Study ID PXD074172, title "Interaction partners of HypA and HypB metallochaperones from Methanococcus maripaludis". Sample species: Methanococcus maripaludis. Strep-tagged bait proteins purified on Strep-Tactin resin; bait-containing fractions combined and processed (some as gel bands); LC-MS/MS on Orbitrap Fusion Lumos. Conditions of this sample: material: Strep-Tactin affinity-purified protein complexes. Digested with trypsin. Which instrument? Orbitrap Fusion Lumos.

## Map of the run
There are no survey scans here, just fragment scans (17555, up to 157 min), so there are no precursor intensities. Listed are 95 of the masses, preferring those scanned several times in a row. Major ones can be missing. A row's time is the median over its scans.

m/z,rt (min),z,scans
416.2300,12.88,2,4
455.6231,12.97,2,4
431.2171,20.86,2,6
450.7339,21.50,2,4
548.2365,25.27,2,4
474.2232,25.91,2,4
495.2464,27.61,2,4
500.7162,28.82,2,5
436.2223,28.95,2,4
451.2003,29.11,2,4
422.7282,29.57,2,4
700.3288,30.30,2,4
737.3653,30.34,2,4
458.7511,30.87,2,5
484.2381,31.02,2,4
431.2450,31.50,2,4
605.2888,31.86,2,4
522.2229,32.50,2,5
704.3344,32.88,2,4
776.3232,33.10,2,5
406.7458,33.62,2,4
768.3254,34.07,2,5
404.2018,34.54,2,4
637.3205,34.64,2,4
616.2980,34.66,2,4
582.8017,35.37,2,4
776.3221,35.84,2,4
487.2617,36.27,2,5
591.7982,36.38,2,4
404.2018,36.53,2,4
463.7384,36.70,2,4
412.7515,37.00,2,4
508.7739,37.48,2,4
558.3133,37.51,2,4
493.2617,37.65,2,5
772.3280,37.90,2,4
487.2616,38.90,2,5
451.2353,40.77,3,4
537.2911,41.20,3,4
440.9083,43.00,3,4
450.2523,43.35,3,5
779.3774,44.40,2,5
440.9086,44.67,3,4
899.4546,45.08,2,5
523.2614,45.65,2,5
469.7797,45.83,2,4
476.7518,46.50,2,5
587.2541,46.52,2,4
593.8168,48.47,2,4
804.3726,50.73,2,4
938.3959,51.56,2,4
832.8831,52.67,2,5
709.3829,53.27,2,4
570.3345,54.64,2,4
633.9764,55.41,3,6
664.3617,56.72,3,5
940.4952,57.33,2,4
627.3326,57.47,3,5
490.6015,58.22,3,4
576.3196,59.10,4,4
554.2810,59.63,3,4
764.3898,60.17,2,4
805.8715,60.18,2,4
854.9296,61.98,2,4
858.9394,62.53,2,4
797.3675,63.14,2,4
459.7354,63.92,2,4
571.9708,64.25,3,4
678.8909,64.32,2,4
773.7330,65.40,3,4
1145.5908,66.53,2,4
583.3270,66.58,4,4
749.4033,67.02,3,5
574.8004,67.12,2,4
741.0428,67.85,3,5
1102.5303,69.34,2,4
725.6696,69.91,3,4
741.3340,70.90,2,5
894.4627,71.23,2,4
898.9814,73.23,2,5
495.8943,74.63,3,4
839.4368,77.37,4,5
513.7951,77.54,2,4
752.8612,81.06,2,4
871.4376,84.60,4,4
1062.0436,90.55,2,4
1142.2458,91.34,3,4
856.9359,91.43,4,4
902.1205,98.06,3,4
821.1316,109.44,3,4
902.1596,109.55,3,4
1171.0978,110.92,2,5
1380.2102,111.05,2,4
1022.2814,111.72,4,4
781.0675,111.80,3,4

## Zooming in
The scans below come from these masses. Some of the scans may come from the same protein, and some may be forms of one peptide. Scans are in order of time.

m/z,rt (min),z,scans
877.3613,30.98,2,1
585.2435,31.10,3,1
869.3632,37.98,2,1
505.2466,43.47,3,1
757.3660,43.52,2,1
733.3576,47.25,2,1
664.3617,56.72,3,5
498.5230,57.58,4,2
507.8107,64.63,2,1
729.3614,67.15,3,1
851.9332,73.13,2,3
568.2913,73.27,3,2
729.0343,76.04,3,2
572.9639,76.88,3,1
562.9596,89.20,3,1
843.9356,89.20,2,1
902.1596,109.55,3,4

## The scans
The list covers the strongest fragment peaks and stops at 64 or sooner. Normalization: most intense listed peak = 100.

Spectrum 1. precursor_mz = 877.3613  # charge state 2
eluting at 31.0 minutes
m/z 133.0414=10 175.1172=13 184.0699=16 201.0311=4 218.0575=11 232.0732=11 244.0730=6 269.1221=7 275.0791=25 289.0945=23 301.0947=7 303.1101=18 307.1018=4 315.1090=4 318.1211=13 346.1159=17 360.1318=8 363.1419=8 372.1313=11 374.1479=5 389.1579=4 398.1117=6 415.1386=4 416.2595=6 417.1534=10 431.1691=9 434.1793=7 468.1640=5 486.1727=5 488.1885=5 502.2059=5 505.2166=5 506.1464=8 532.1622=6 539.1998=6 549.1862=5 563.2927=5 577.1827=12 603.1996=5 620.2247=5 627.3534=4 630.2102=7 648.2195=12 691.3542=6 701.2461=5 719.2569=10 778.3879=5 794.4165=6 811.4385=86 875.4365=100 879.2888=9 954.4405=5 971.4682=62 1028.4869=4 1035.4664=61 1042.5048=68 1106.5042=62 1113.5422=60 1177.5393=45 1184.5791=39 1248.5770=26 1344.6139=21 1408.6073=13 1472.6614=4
Possible peptides:
  GC[Carbamidomethyl]GAC[Carbamidomethyl]AAAC[Carbamidomethyl]PSGAM[Oxidation]QLR (0.99)
From: H(2)/formate:CoB-CoM heterodisulfide,ferredoxin reductase subunit A (hdrA, Q6LWL2)
Explained peaks:
mz,ion
133.0414,C(cam) immonium
175.1172,y1
218.0575,b2
232.0732,AC[Carbamidomethyl] internal
275.0791,b3
289.0945,C[Carbamidomethyl]GA internal
303.1101,AC[Carbamidomethyl]A internal
318.1211,a4
346.1159,b4
360.1318,GAC[Carbamidomethyl]A internal
374.1479,AC[Carbamidomethyl]AA internal
416.2595,y3
506.1464,b5
549.1862,a6
563.2927,y4
577.1827,b6
620.2247,a7
627.3534,y6-CH4SO
630.2102,b7-H2O
648.2195,b7
691.3542,y6
701.2461,b8-H2O
719.2569,b8
778.3879,y7
811.4385,y8-CH4SO
875.4365,y8
879.2888,b9
971.4682,y9-CH4SO
1035.4664,y9
1042.5048,y10-CH4SO
1106.5042,y10
1113.5422,y11-CH4SO
1177.5393,y11
1184.5791,y12-CH4SO
1248.5770,y12
1344.6139,y13-CH4SO
1408.6073,y13
1472.6614,y15-CH4SO

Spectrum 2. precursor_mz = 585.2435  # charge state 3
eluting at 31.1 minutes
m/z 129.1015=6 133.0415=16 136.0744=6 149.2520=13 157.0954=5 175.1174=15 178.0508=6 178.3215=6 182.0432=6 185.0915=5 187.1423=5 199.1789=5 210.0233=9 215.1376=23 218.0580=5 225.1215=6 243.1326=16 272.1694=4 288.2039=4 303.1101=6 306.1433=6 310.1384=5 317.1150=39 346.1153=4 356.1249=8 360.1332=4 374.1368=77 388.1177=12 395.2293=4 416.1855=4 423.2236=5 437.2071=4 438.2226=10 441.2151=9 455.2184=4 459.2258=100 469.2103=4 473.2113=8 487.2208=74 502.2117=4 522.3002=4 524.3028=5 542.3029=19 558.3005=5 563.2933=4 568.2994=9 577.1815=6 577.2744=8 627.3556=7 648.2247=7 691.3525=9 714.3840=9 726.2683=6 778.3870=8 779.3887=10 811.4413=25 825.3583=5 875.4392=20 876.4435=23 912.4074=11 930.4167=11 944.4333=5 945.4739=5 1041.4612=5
The same neutral mass as scan 1, in a different charge state and at about the same time. Shared peaks include that scan's b4, b6, b7, y1, y4, y6, y7 and y8.
Possible peptides:
  GC[Carbamidomethyl]GAC[Carbamidomethyl]AAAC[Carbamidomethyl]PSGAM[Oxidation]QLR (0.90)
From: H(2)/formate:CoB-CoM heterodisulfide,ferredoxin reductase subunit A (hdrA, Q6LWL2)
Explained peaks:
mz,ion
133.0415,C(cam) immonium
175.1174,y1
218.0580,b2
288.2039,y2
346.1153,b4
438.2226,y8++
563.2933,y4
577.1815,b6
627.3556,y6-CH4SO
648.2247,b7
691.3525,y6
714.3840,y7-CH4SO
778.3870,y7
811.4413,y8-CH4SO
875.4392,y8

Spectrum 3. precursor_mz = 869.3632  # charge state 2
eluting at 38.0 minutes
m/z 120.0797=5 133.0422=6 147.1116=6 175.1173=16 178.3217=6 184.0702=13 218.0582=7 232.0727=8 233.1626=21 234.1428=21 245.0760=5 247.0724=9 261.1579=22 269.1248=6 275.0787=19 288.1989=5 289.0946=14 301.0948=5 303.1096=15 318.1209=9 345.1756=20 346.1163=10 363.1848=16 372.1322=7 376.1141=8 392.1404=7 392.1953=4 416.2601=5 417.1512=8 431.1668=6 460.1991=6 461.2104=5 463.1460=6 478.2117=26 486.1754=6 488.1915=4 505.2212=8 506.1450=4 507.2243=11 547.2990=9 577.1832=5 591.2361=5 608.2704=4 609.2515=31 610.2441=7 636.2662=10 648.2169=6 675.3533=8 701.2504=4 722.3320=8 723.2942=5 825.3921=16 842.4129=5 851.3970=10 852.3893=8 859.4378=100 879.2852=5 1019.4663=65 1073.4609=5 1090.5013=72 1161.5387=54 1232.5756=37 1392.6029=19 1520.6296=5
Relative to scan 1, the neutral mass is about 16.00 Da lighter. The peaks in common include scan 1's b3, b4, b5, b6, b7, b9, y1 and y3. Shifted by that mass: scan 1's y4 to 547.2990, y6 to 675.3533, y8 to 859.4378, y9 to 1019.4663, y10 to 1090.5013.
Possible peptides:
  GC[Carbamidomethyl]GAC[Carbamidomethyl]AAAC[Carbamidomethyl]PSGAMQLR (0.99)
From: H(2)/formate:CoB-CoM heterodisulfide,ferredoxin reductase subunit A (hdrA, Q6LWL2)
Explained peaks:
mz,ion
133.0422,C(cam) immonium
175.1173,y1
218.0582,b2
232.0727,AC[Carbamidomethyl] internal
275.0787,b3
288.1989,y2
289.0946,C[Carbamidomethyl]GA internal
303.1096,AC[Carbamidomethyl]A internal
318.1209,a4
346.1163,b4
416.2601,y3
506.1450,b5
547.2990,y4
577.1832,b6
608.2704,y12-NH3++
648.2169,b7
675.3533,y6
701.2504,b8-H2O
842.4129,y8-NH3
859.4378,y8
879.2852,b9
1019.4663,y9
1090.5013,y10
1161.5387,y11
1232.5756,y12
1392.6029,y13

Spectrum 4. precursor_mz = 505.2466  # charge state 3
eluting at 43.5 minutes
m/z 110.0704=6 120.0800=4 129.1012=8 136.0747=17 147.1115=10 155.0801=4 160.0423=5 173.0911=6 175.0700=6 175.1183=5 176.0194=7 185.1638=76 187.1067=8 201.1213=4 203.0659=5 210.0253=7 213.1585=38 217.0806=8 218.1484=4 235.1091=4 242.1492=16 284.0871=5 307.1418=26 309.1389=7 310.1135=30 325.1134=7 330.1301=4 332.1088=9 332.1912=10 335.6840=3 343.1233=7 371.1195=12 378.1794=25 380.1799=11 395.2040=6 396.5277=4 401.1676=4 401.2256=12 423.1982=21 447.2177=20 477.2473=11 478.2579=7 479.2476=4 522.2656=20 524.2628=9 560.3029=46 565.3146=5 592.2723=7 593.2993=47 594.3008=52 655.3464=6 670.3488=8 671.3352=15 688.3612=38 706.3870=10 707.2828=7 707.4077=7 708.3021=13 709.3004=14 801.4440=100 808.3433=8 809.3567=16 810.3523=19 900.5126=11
Possible peptides:
  DGHLVAITDDVAC[Carbamidomethyl]K (0.99)
From: H(2)/formate:CoB-CoM heterodisulfide,ferredoxin reductase subunit A (hdrA, Q6LWL2)
Explained peaks:
mz,ion
110.0704,H immonium
129.1012,y1-H2O
147.1115,y1
307.1418,y2
310.1135,b3
330.1301,DDV internal
332.1088,TDD internal
378.1794,y3
395.2040,a4
401.1676,DDVA internal
423.1982,b4
477.2473,y4
522.2656,b5
592.2723,y5
593.2993,b6
594.3008,y11-NH3++
671.3352,y12++
706.3870,b7
808.3433,y7

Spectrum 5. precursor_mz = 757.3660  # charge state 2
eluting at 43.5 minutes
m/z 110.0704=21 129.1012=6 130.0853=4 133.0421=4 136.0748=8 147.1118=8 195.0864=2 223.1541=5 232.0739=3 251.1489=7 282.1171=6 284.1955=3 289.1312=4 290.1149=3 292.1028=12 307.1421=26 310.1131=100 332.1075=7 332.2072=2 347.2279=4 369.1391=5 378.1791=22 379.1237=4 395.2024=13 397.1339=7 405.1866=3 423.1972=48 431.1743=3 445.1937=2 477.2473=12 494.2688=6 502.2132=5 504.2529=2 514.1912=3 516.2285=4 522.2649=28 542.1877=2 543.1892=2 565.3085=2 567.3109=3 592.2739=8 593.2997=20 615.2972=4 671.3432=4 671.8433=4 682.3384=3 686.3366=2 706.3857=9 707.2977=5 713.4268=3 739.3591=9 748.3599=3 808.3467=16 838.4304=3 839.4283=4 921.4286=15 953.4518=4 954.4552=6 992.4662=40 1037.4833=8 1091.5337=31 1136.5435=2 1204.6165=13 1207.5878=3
The same neutral mass as scan 4, at another charge and at about the same time. The peaks in common include scan 4's b7, y1, y2, y3, y4, y5, y7 and y12++.
Possible peptides:
  DGHLVAITDDVAC[Carbamidomethyl]K (0.99)
From: H(2)/formate:CoB-CoM heterodisulfide,ferredoxin reductase subunit A (hdrA, Q6LWL2)
Explained peaks:
mz,ion
110.0704,H immonium
129.1012,y1-H2O
130.0853,y1-NH3
133.0421,C(cam) immonium
147.1118,y1
195.0864,GH internal
223.1541,HL-CO internal
232.0739,AC[Carbamidomethyl] internal
251.1489,HL internal
282.1171,a3
284.1955,LVA internal
289.1312,y2-H2O
290.1149,y2-NH3
292.1028,b3-H2O
307.1421,y2
310.1131,b3
332.1075,TDD internal
378.1791,y3
395.2024,a4
405.1866,b4-H2O
423.1972,b4
431.1743,TDDV internal
445.1937,ITDD internal
477.2473,y4
494.2688,a5
504.2529,b5-H2O
522.2649,b5
565.3085,a6
592.2739,y5
593.2997,b6
671.3432,y12++
671.8433,y12++ M+1
706.3857,b7
707.2977,y6
748.3599,p-H2O++
808.3467,y7
921.4286,y8
992.4662,y9
1037.4833,b10
1091.5337,y10
1136.5435,b11
1204.6165,y11
1207.5878,b12

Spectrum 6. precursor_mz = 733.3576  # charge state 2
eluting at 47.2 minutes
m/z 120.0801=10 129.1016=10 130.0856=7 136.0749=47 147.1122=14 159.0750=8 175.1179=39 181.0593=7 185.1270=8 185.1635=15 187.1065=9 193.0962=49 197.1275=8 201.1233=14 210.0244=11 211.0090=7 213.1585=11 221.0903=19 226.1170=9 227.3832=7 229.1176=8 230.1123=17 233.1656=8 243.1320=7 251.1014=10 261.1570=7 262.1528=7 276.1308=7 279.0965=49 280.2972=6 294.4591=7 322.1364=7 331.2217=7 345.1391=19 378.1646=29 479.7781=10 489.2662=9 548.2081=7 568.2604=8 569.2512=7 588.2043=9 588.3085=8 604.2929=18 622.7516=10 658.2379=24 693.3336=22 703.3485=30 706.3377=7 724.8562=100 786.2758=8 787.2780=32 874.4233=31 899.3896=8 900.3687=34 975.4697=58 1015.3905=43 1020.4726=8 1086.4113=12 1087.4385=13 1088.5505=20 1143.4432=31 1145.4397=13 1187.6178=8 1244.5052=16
Possible peptides:
  YDVLTGNVDDNIK (0.99)
From: Helicase (HNP85_000994, A0A8T4H6C6)
Explained peaks:
mz,ion
129.1016,y1-H2O
130.0856,y1-NH3
136.0749,Y immonium
147.1122,y1
251.1014,a2
279.0965,b2
378.1646,b3
489.2662,y4
604.2929,y5
874.4233,y8
975.4697,y9
1088.5505,y10
1187.6178,y11

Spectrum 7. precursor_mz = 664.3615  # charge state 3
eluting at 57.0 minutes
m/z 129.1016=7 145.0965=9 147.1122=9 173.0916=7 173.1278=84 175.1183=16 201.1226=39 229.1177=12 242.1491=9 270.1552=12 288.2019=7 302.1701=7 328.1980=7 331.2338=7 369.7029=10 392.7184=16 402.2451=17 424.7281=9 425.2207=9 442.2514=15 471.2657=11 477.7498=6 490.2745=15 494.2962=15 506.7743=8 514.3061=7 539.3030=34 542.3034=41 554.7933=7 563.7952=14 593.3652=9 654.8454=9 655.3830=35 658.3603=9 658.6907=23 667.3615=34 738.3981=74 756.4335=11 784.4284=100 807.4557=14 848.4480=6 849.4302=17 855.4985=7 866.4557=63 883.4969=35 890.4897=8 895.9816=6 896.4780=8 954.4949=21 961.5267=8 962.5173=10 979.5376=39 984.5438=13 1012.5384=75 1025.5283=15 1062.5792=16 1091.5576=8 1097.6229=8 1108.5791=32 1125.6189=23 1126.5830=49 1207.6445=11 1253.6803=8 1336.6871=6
Possible peptides:
  RTVNALEVELQAQHNLR (0.99)
Explained peaks:
mz,ion
173.1278,TV-CO internal
175.1183,y1
201.1226,TV internal
229.1177,EV internal
242.1491,LQ internal
270.1552,y4++
288.2019,y2
328.1980,b6++
369.7029,y6++
392.7184,b7++
402.2451,y3
425.2207,y7-NH3++
442.2514,b8++
471.2657,b4
490.2745,y8++
506.7743,b9++
514.3061,a5
539.3030,y4
542.3034,b5
554.7933,y9++
655.3830,b6
658.3603,p-H2O+++
658.6907,p-NH3+++
667.3615,y5
738.3981,y6
756.4335,a7
784.4284,b7
849.4302,y7-NH3
855.4985,a8
866.4557,y7
883.4969,b8
962.5173,y8-NH3
979.5376,y8
984.5438,a9
1012.5384,b9
1091.5576,y9-NH3
1097.6229,a10
1108.5791,y9
1125.6189,b10
1207.6445,y10
1253.6803,b11
1336.6871,y11

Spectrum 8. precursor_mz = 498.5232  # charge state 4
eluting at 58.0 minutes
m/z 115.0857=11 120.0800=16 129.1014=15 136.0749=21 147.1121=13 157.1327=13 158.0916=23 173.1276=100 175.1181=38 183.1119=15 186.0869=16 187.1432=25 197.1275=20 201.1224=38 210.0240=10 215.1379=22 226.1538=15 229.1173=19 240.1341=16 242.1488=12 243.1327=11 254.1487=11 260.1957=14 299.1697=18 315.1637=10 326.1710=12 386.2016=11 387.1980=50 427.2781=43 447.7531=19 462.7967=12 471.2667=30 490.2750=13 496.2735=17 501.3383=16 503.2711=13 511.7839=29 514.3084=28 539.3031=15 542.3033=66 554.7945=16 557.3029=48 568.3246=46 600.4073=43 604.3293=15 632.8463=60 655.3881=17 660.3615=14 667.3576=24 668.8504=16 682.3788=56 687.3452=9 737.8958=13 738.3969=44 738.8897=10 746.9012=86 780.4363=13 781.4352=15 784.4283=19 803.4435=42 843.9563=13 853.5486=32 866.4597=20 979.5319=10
The same neutral mass as scan 7, in a different charge state. Recurring here: that scan's y1, y4, y5, y6, y7, y8, y8++ and y9++.
Possible peptides:
  RTVNALEVELQAQHNLR (0.99)
Explained peaks:
mz,ion
158.0916,y1-NH3
175.1181,y1
299.1697,NAL internal
315.1637,TVN internal
386.2016,TVNA internal
471.2667,b4
490.2750,y8++
514.3084,a5
539.3031,y4
542.3033,b5
554.7945,y9++
604.3293,y10++
655.3881,b6
667.3576,y5
668.8504,y11++
738.3969,y6
784.4283,b7
866.4597,y7
979.5319,y8

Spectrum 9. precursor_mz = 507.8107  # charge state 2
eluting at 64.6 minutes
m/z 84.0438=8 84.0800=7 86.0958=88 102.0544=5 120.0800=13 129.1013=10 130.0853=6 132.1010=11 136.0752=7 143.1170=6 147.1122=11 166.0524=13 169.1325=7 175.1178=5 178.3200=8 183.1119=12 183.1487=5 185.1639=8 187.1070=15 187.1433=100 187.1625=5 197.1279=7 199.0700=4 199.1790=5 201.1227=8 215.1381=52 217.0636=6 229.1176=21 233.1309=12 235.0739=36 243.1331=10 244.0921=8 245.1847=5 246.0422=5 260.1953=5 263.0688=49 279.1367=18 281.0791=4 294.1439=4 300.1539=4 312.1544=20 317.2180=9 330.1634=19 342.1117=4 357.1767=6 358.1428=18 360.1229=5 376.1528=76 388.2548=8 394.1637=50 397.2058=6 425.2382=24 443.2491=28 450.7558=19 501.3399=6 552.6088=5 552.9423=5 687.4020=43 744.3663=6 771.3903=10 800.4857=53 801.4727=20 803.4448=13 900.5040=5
Possible peptides:
  TLIGELAGIK (0.99)
From: Helicase (HNP85_000994, A0A8T4H6C6)
Explained peaks:
mz,ion
84.0438,E-H2O immonium
84.0800,K-NH3 immonium
86.0958,L/I immonium
102.0544,E immonium
129.1013,y1-H2O
130.0853,y1-NH3
147.1122,y1
187.1433,a2
197.1279,b2-H2O
215.1381,b2
260.1953,y2
300.1539,IGE internal
317.2180,y3
388.2548,y4
501.3399,y5
687.4020,y7
800.4857,y8

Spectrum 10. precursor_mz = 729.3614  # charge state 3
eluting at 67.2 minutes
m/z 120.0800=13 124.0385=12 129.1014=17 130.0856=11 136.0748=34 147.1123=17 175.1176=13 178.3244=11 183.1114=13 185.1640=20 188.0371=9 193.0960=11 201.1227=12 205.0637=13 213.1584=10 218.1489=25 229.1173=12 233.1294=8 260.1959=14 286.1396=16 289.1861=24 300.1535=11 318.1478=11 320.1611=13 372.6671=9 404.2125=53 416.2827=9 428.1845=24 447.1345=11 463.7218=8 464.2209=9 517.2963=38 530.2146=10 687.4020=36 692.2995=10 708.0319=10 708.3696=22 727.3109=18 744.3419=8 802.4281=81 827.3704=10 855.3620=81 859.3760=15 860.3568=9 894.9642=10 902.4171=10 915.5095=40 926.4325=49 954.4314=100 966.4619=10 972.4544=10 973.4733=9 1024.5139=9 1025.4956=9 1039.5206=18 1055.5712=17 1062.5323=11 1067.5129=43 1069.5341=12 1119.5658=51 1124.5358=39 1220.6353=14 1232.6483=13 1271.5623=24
Possible peptides:
  YYRDEQVIGM[Oxidation]IDGILN[Deamidated]AAK (0.99)
From: H(2)/formate:CoB-CoM heterodisulfide,ferredoxin reductase subunit A (hdrA, Q6LWL2)
Explained peaks:
mz,ion
129.1014,y1-H2O
130.0856,y1-NH3
136.0748,Y immonium
147.1123,y1
185.1640,VI-CO internal
201.1227,y2-NH3
205.0637,GM[Oxidation] internal
213.1584,VI internal
218.1489,y2
229.1173,ID internal
286.1396,IDG internal
289.1861,y3
300.1535,LN[Deamidated]A internal
318.1478,IGM[Oxidation] internal
404.2125,y4
428.1845,b6++
517.2963,y5
687.4020,y7
708.0319,p-CH4SO+++
708.3696,p-CH4SO+++ M+1
727.3109,b5
802.4281,y8
827.3704,a6
855.3620,b6
915.5095,y9
926.4325,a7
954.4314,b7
1039.5206,a8
1055.5712,y11-CH4SO
1067.5129,b8
1119.5658,y11
1124.5358,b9
1232.6483,y12
1271.5623,b10

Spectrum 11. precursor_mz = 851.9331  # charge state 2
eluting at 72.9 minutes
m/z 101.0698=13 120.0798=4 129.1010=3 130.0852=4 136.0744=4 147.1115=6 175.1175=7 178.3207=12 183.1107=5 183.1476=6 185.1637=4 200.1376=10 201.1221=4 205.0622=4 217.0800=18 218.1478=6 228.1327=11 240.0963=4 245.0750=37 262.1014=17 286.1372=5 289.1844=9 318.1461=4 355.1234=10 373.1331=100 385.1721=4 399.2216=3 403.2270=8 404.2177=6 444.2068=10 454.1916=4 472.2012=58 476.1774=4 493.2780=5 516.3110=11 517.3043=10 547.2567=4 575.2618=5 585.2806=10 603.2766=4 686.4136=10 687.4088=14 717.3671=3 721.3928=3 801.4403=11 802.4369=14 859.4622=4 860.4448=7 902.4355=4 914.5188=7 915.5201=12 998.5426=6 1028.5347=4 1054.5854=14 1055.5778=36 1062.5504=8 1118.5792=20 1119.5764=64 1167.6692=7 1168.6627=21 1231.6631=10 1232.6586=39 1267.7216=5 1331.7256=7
Against scan 10, this peptide measures about 483.21 Da lighter. The peaks in common include scan 10's y1, y2 and y3.
Possible peptides:
  DEQVIGM[Oxidation]IDGILNAAK (0.99)
From: H(2)/formate:CoB-CoM heterodisulfide,ferredoxin reductase subunit A (hdrA, Q6LWL2)
Explained peaks:
mz,ion
101.0698,Q immonium
129.1010,y1-H2O
130.0852,y1-NH3
147.1115,y1
200.1376,y2-H2O
201.1221,y2-NH3
205.0622,GM[Oxidation] internal
217.0800,a2
218.1478,y2
228.1327,QV internal
245.0750,b2
286.1372,IDG internal
289.1844,y3
318.1461,IGM[Oxidation] internal
355.1234,b3-H2O
373.1331,b3
399.2216,IDGI internal
403.2270,y4
444.2068,a4
454.1916,b4-H2O
472.2012,b4
516.3110,y5
585.2806,b5
686.4136,y7
801.4403,y8
914.5188,y9
1054.5854,y11-CH4SO
1118.5792,y11
1167.6692,y12-CH4SO
1231.6631,y12

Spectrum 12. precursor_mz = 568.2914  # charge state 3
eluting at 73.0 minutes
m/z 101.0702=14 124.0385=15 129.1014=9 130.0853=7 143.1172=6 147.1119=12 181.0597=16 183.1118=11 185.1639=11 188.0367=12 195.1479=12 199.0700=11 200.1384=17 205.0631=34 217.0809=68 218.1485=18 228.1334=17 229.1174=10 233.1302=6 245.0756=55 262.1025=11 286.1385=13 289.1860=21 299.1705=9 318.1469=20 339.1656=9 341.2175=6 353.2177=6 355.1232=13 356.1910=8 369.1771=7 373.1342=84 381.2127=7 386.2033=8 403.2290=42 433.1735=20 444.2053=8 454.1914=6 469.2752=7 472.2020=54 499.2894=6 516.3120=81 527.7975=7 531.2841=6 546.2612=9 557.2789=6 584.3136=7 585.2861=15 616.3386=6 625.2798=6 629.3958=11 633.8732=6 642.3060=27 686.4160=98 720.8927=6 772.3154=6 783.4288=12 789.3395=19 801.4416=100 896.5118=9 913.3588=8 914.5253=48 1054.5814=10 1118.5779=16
Same neutral mass as scan 11, at another charge and at about the same time. The peaks in common include that scan's y2, y3, y4, y5, y7, y8, y9 and y11.
Possible peptides:
  DEQVIGM[Oxidation]IDGILNAAK (0.99)
From: H(2)/formate:CoB-CoM heterodisulfide,ferredoxin reductase subunit A (hdrA, Q6LWL2)
Explained peaks:
mz,ion
101.0702,Q immonium
129.1014,y1-H2O
130.0853,y1-NH3
147.1119,y1
200.1384,y2-H2O
205.0631,GM[Oxidation] internal
217.0809,a2
218.1485,y2
228.1334,QV internal
229.1174,ID internal
245.0756,b2
286.1385,IDG internal
289.1860,y3
299.1705,LNA internal
318.1469,IGM[Oxidation] internal
341.2175,QVI internal
355.1232,b3-H2O
373.1342,b3
386.2033,y4-NH3
403.2290,y4
433.1735,GM[Oxidation]ID internal
444.2053,a4
454.1914,b4-H2O
472.2020,b4
499.2894,y5-NH3
516.3120,y5
531.2841,y10++
585.2861,b5
616.3386,y12++
625.2798,b6-NH3
629.3958,y6
642.3060,b6
686.4160,y7
720.8927,y14-H2O++
772.3154,b7-NH3
783.4288,y8-H2O
789.3395,b7
801.4416,y8
896.5118,y9-H2O
914.5253,y9
1054.5814,y11-CH4SO
1118.5779,y11

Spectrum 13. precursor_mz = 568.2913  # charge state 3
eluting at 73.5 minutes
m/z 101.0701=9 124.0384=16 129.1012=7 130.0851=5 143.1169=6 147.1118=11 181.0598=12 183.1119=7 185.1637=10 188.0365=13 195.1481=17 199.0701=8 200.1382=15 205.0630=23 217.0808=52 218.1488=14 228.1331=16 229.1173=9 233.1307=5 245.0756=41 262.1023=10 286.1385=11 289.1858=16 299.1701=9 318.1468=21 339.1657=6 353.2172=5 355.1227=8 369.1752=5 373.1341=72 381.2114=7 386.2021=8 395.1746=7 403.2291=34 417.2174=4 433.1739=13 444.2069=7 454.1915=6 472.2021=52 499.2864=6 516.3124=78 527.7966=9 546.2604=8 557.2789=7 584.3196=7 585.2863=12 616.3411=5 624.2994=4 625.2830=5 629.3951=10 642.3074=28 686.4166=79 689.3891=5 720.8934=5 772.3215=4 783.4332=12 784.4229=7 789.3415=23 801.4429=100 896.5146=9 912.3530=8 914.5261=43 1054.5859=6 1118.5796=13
The same precursor as scan 12 and at about the same time. Recurring here: scan 12's y4, y5, y6, y7, y8, y9, y11 and y12++.
Possible peptides:
  DEQVIGM[Oxidation]IDGILNAAK (0.99)
From: H(2)/formate:CoB-CoM heterodisulfide,ferredoxin reductase subunit A (hdrA, Q6LWL2)
Explained peaks:
mz,ion
101.0701,Q immonium
129.1012,y1-H2O
130.0851,y1-NH3
147.1118,y1
200.1382,y2-H2O
205.0630,GM[Oxidation] internal
217.0808,a2
218.1488,y2
228.1331,QV internal
229.1173,ID internal
245.0756,b2
286.1385,IDG internal
289.1858,y3
299.1701,LNA internal
318.1468,IGM[Oxidation] internal
355.1227,b3-H2O
373.1341,b3
386.2021,y4-NH3
403.2291,y4
417.2174,VIGM[Oxidation] internal
433.1739,GM[Oxidation]ID internal
444.2069,a4
454.1915,b4-H2O
472.2021,b4
499.2864,y5-NH3
516.3124,y5
585.2863,b5
616.3411,y12++
624.2994,b6-H2O
625.2830,b6-NH3
629.3951,y6
642.3074,b6
686.4166,y7
720.8934,y14-H2O++
772.3215,b7-NH3
783.4332,y8-H2O
784.4229,y8-NH3
789.3415,b7
801.4429,y8
896.5146,y9-H2O
914.5261,y9
1054.5859,y11-CH4SO
1118.5796,y11

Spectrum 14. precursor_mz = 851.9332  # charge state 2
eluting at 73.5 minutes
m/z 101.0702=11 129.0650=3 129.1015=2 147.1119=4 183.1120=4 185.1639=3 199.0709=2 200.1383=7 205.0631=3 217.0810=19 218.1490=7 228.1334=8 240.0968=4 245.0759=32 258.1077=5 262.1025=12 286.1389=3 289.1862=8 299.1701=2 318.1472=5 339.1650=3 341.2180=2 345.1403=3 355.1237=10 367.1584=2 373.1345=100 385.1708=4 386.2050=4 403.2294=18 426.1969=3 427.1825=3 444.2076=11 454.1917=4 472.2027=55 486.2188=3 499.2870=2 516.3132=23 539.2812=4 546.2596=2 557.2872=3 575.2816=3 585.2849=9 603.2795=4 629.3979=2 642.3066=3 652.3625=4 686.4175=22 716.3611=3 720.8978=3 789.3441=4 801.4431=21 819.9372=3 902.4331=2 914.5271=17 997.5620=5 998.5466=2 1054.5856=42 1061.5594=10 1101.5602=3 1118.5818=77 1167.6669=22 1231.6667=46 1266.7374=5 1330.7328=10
Same precursor as scan 11. Recurring here: that scan's y3, y4, y5, y7, y8, y9, y11 and y12.
Possible peptides:
  DEQVIGM[Oxidation]IDGILNAAK (0.99)
From: H(2)/formate:CoB-CoM heterodisulfide,ferredoxin reductase subunit A (hdrA, Q6LWL2)
Explained peaks:
mz,ion
101.0702,Q immonium
129.1015,y1-H2O
147.1119,y1
200.1383,y2-H2O
205.0631,GM[Oxidation] internal
217.0810,a2
218.1490,y2
228.1334,QV internal
240.0968,EQ-H2O internal
245.0759,b2
258.1077,EQ internal
286.1389,IDG internal
289.1862,y3
299.1701,LNA internal
318.1472,IGM[Oxidation] internal
341.2180,QVI internal
345.1403,a3
355.1237,b3-H2O
373.1345,b3
386.2050,y4-NH3
403.2294,y4
444.2076,a4
454.1917,b4-H2O
472.2027,b4
499.2870,y5-NH3
516.3132,y5
557.2872,a5
585.2849,b5
629.3979,y6
642.3066,b6
686.4175,y7
720.8978,y14-H2O++
789.3441,b7
801.4431,y8
819.9372,p-CH4SO++
902.4331,b8
914.5271,y9
997.5620,y10-CH4SO
1054.5856,y11-CH4SO
1061.5594,y10
1101.5602,y11-NH3
1118.5818,y11
1167.6669,y12-CH4SO
1231.6667,y12
1266.7374,y13-CH4SO
1330.7328,y13

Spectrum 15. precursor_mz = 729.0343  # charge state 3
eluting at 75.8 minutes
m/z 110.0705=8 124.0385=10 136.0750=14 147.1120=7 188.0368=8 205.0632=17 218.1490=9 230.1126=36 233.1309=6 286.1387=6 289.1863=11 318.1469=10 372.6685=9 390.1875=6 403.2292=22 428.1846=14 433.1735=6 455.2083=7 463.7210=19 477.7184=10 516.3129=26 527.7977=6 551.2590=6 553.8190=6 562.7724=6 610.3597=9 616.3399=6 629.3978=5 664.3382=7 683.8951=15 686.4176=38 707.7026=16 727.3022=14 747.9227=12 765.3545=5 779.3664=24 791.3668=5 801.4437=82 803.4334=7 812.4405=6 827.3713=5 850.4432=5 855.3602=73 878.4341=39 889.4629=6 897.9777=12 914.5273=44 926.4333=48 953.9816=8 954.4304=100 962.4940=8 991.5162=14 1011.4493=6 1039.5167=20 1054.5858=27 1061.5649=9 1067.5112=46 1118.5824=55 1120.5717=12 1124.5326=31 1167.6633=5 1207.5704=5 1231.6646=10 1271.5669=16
Compared with scan 10, the neutral mass is about 0.98 Da lighter. Shared peaks include that scan's b6++, b7, b8, b9, b10, y1, y2 and y3. Shifted by that mass: that scan's y4 to 403.2292, y5 to 516.3129, y7 to 686.4176, y8 to 801.4437, y9 to 914.5273.
Possible peptides:
  YYRDEQVIGM[Oxidation]IDGILNAAK (0.99)
From: H(2)/formate:CoB-CoM heterodisulfide,ferredoxin reductase subunit A (hdrA, Q6LWL2)
Explained peaks:
mz,ion
136.0750,Y immonium
147.1120,y1
205.0632,GM[Oxidation] internal
218.1490,y2
286.1387,IDG internal
289.1863,y3
318.1469,IGM[Oxidation] internal
403.2292,y4
428.1846,b6++
433.1735,GM[Oxidation]ID internal
477.7184,b7++
516.3129,y5
562.7724,b9++
616.3399,y12++
629.3978,y6
686.4176,y7
707.7026,p-CH4SO+++
727.3022,b5
801.4437,y8
827.3713,a6
855.3602,b6
914.5273,y9
926.4333,a7
954.4304,b7
1039.5167,a8
1054.5858,y11-CH4SO
1061.5649,y10
1067.5112,b8
1118.5824,y11
1124.5326,b9
1167.6633,y12-CH4SO
1207.5704,b10-CH4SO
1231.6646,y12
1271.5669,b10

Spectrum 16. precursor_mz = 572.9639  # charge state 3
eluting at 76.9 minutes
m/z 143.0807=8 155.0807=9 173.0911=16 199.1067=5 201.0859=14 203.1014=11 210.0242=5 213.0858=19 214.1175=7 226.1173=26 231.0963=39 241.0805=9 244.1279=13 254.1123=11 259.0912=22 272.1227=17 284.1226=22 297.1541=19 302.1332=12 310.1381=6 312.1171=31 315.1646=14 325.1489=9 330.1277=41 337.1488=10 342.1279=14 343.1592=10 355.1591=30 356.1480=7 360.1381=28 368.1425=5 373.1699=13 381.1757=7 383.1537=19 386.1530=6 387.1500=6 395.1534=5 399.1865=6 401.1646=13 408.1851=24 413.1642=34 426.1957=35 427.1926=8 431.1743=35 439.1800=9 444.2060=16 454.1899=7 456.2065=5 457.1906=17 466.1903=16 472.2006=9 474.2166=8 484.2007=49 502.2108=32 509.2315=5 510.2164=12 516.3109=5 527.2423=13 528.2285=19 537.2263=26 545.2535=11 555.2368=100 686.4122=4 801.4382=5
Possible peptides:
  DE[Methyl]QVIGM[Oxidation]IDGILNAAK (0.30)
  D[Methyl]EQVIGM[Oxidation]IDGILNAAK (0.10)
From: H(2)/formate:CoB-CoM heterodisulfide,ferredoxin reductase subunit A (hdrA, Q6LWL2), if the peptide is right
Explained peaks (first sequence):
mz,ion
231.0963,a2
241.0805,b2-H2O
259.0912,b2
387.1500,b3
516.3109,y5
686.4122,y7
801.4382,y8

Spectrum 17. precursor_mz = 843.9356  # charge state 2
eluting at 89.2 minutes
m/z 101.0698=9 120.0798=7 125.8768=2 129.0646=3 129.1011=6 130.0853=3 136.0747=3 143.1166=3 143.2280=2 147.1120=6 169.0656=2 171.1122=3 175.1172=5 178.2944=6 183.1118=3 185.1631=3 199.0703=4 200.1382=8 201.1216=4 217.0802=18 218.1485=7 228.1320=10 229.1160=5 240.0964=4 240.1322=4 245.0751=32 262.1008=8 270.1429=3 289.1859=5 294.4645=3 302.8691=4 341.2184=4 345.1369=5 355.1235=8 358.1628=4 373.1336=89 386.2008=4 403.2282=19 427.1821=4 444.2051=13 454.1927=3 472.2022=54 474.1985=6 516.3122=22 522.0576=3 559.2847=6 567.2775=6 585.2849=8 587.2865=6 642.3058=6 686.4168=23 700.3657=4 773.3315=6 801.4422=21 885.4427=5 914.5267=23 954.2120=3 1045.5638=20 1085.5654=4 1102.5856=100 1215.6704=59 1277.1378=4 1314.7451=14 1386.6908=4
Compared with scan 11, this peptide measures about 15.99 Da lighter. Shared peaks include scan 11's y1, y2, y3, y4, y5, y7, y8 and y9. Shifted by that mass: that scan's y11 to 1102.5856, y12 to 1215.6704.
Possible peptides:
  DEQVIGMIDGILNAAK (0.99)
From: H(2)/formate:CoB-CoM heterodisulfide,ferredoxin reductase subunit A (hdrA, Q6LWL2)
Explained peaks:
mz,ion
101.0698,Q immonium
129.1011,y1-H2O
130.0853,y1-NH3
143.1166,IG-CO internal
147.1120,y1
171.1122,IG internal
200.1382,y2-H2O
201.1216,y2-NH3
217.0802,a2
218.1485,y2
228.1320,QV internal
229.1160,ID internal
245.0751,b2
289.1859,y3
341.2184,QVI internal
345.1369,a3
355.1235,b3-H2O
373.1336,b3
386.2008,y4-NH3
403.2282,y4
444.2051,a4
454.1927,b4-H2O
472.2022,b4
516.3122,y5
567.2775,b5-H2O
585.2849,b5
642.3058,b6
686.4168,y7
801.4422,y8
914.5267,y9
1045.5638,y10
1085.5654,y11-NH3
1102.5856,y11
1215.6704,y12
1314.7451,y13

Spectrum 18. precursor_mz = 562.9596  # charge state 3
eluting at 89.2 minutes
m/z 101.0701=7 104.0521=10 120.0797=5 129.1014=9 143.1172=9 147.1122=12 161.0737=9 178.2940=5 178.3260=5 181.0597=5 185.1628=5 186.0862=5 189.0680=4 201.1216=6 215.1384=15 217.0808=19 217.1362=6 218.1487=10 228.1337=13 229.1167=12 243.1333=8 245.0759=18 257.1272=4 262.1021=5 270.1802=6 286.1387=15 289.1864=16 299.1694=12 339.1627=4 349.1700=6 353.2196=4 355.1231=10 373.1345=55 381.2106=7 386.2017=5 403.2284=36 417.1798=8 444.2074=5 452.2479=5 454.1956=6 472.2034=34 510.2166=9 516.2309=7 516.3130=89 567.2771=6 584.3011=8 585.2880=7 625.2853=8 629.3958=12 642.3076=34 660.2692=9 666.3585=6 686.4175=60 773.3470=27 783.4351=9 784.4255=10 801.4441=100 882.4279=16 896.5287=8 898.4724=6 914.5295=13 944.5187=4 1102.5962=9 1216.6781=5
Same neutral mass as scan 17, at another charge and at about the same time. Recurring here: scan 17's y2, y3, y4, y5, y7, y8, y9 and y11.
Possible peptides:
  DEQVIGMIDGILNAAK (0.99)
From: H(2)/formate:CoB-CoM heterodisulfide,ferredoxin reductase subunit A (hdrA, Q6LWL2)
Explained peaks:
mz,ion
101.0701,Q immonium
104.0521,M immonium
129.1014,y1-H2O
147.1122,y1
161.0737,GM-CO internal
186.0862,NA internal
189.0680,GM internal
201.1216,y2-NH3
217.0808,a2
218.1487,y2
228.1337,QV internal
229.1167,ID internal
245.0759,b2
270.1802,VIG internal
286.1387,IDG internal
289.1864,y3
299.1694,LNA internal
355.1231,b3-H2O
373.1345,b3
386.2017,y4-NH3
403.2284,y4
417.1798,GMID internal
444.2074,a4
454.1956,b4-H2O
472.2034,b4
516.3130,y5
567.2771,b5-H2O
585.2880,b5
625.2853,b6-NH3
629.3958,y6
642.3076,b6
686.4175,y7
773.3470,b7
783.4351,y8-H2O
801.4441,y8
914.5295,y9
1102.5962,y11

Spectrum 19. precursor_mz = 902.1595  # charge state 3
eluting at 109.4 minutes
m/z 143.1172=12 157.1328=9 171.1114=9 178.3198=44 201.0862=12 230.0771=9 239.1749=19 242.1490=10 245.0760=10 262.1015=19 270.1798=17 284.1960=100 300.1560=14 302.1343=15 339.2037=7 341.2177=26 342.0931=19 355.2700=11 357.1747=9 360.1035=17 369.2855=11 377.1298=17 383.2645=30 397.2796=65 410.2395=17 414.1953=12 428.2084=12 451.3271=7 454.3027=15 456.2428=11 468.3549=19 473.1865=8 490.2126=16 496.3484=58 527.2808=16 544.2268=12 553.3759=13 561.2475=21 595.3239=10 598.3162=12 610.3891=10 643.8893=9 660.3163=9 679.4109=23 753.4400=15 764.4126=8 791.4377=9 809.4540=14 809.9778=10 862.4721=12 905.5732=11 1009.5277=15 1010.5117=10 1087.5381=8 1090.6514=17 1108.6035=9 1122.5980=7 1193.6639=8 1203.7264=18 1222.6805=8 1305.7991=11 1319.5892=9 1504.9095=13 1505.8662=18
Possible peptides: no confident match

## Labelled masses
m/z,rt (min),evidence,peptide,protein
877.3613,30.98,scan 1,GC[Carbamidomethyl]GAC[Carbamidomethyl]AAAC[Carbamidomethyl]PSGAM[Oxidation]QLR,hdrA
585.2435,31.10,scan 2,GC[Carbamidomethyl]GAC[Carbamidomethyl]AAAC[Carbamidomethyl]PSGAM[Oxidation]QLR,hdrA
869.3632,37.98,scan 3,GC[Carbamidomethyl]GAC[Carbamidomethyl]AAAC[Carbamidomethyl]PSGAMQLR,hdrA
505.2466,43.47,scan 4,DGHLVAITDDVAC[Carbamidomethyl]K,hdrA
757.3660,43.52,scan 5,DGHLVAITDDVAC[Carbamidomethyl]K,hdrA
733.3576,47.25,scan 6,YDVLTGNVDDNIK,Helicase (A0A8T4H6C6)
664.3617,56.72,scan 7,RTVNALEVELQAQHNLR,-
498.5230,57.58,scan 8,RTVNALEVELQAQHNLR,-
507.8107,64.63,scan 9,TLIGELAGIK,Helicase (A0A8T4H6C6)
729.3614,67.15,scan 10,YYRDEQVIGM[Oxidation]IDGILN[Deamidated]AAK,hdrA
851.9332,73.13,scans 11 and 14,DEQVIGM[Oxidation]IDGILNAAK,hdrA
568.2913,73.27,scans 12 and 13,DEQVIGM[Oxidation]IDGILNAAK,hdrA
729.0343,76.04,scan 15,YYRDEQVIGM[Oxidation]IDGILNAAK,hdrA
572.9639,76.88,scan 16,DE[Methyl]QVIGM[Oxidation]IDGILNAAK (only a guess),"hdrA, if the peptide is right"
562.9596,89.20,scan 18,DEQVIGMIDGILNAAK,hdrA
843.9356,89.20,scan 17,DEQVIGMIDGILNAAK,hdrA
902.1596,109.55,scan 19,unassigned,-

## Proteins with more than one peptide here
- Scans 1, 2, 3, 4, 5, 10, 11, 12, 13, 14, 15, 17 and 18: 4 peptides of H(2)/formate:CoB-CoM heterodisulfide,ferredoxin reductase subunit A (hdrA, Q6LWL2). These scans cover residues 605-654 of its 658 residues. Scan 16 may belong here too.
- Scans 6 and 9: 2 peptides of Helicase (HNP85_000994, A0A8T4H6C6). These scans cover residues 168-180 and 234-243 of its 811 residues.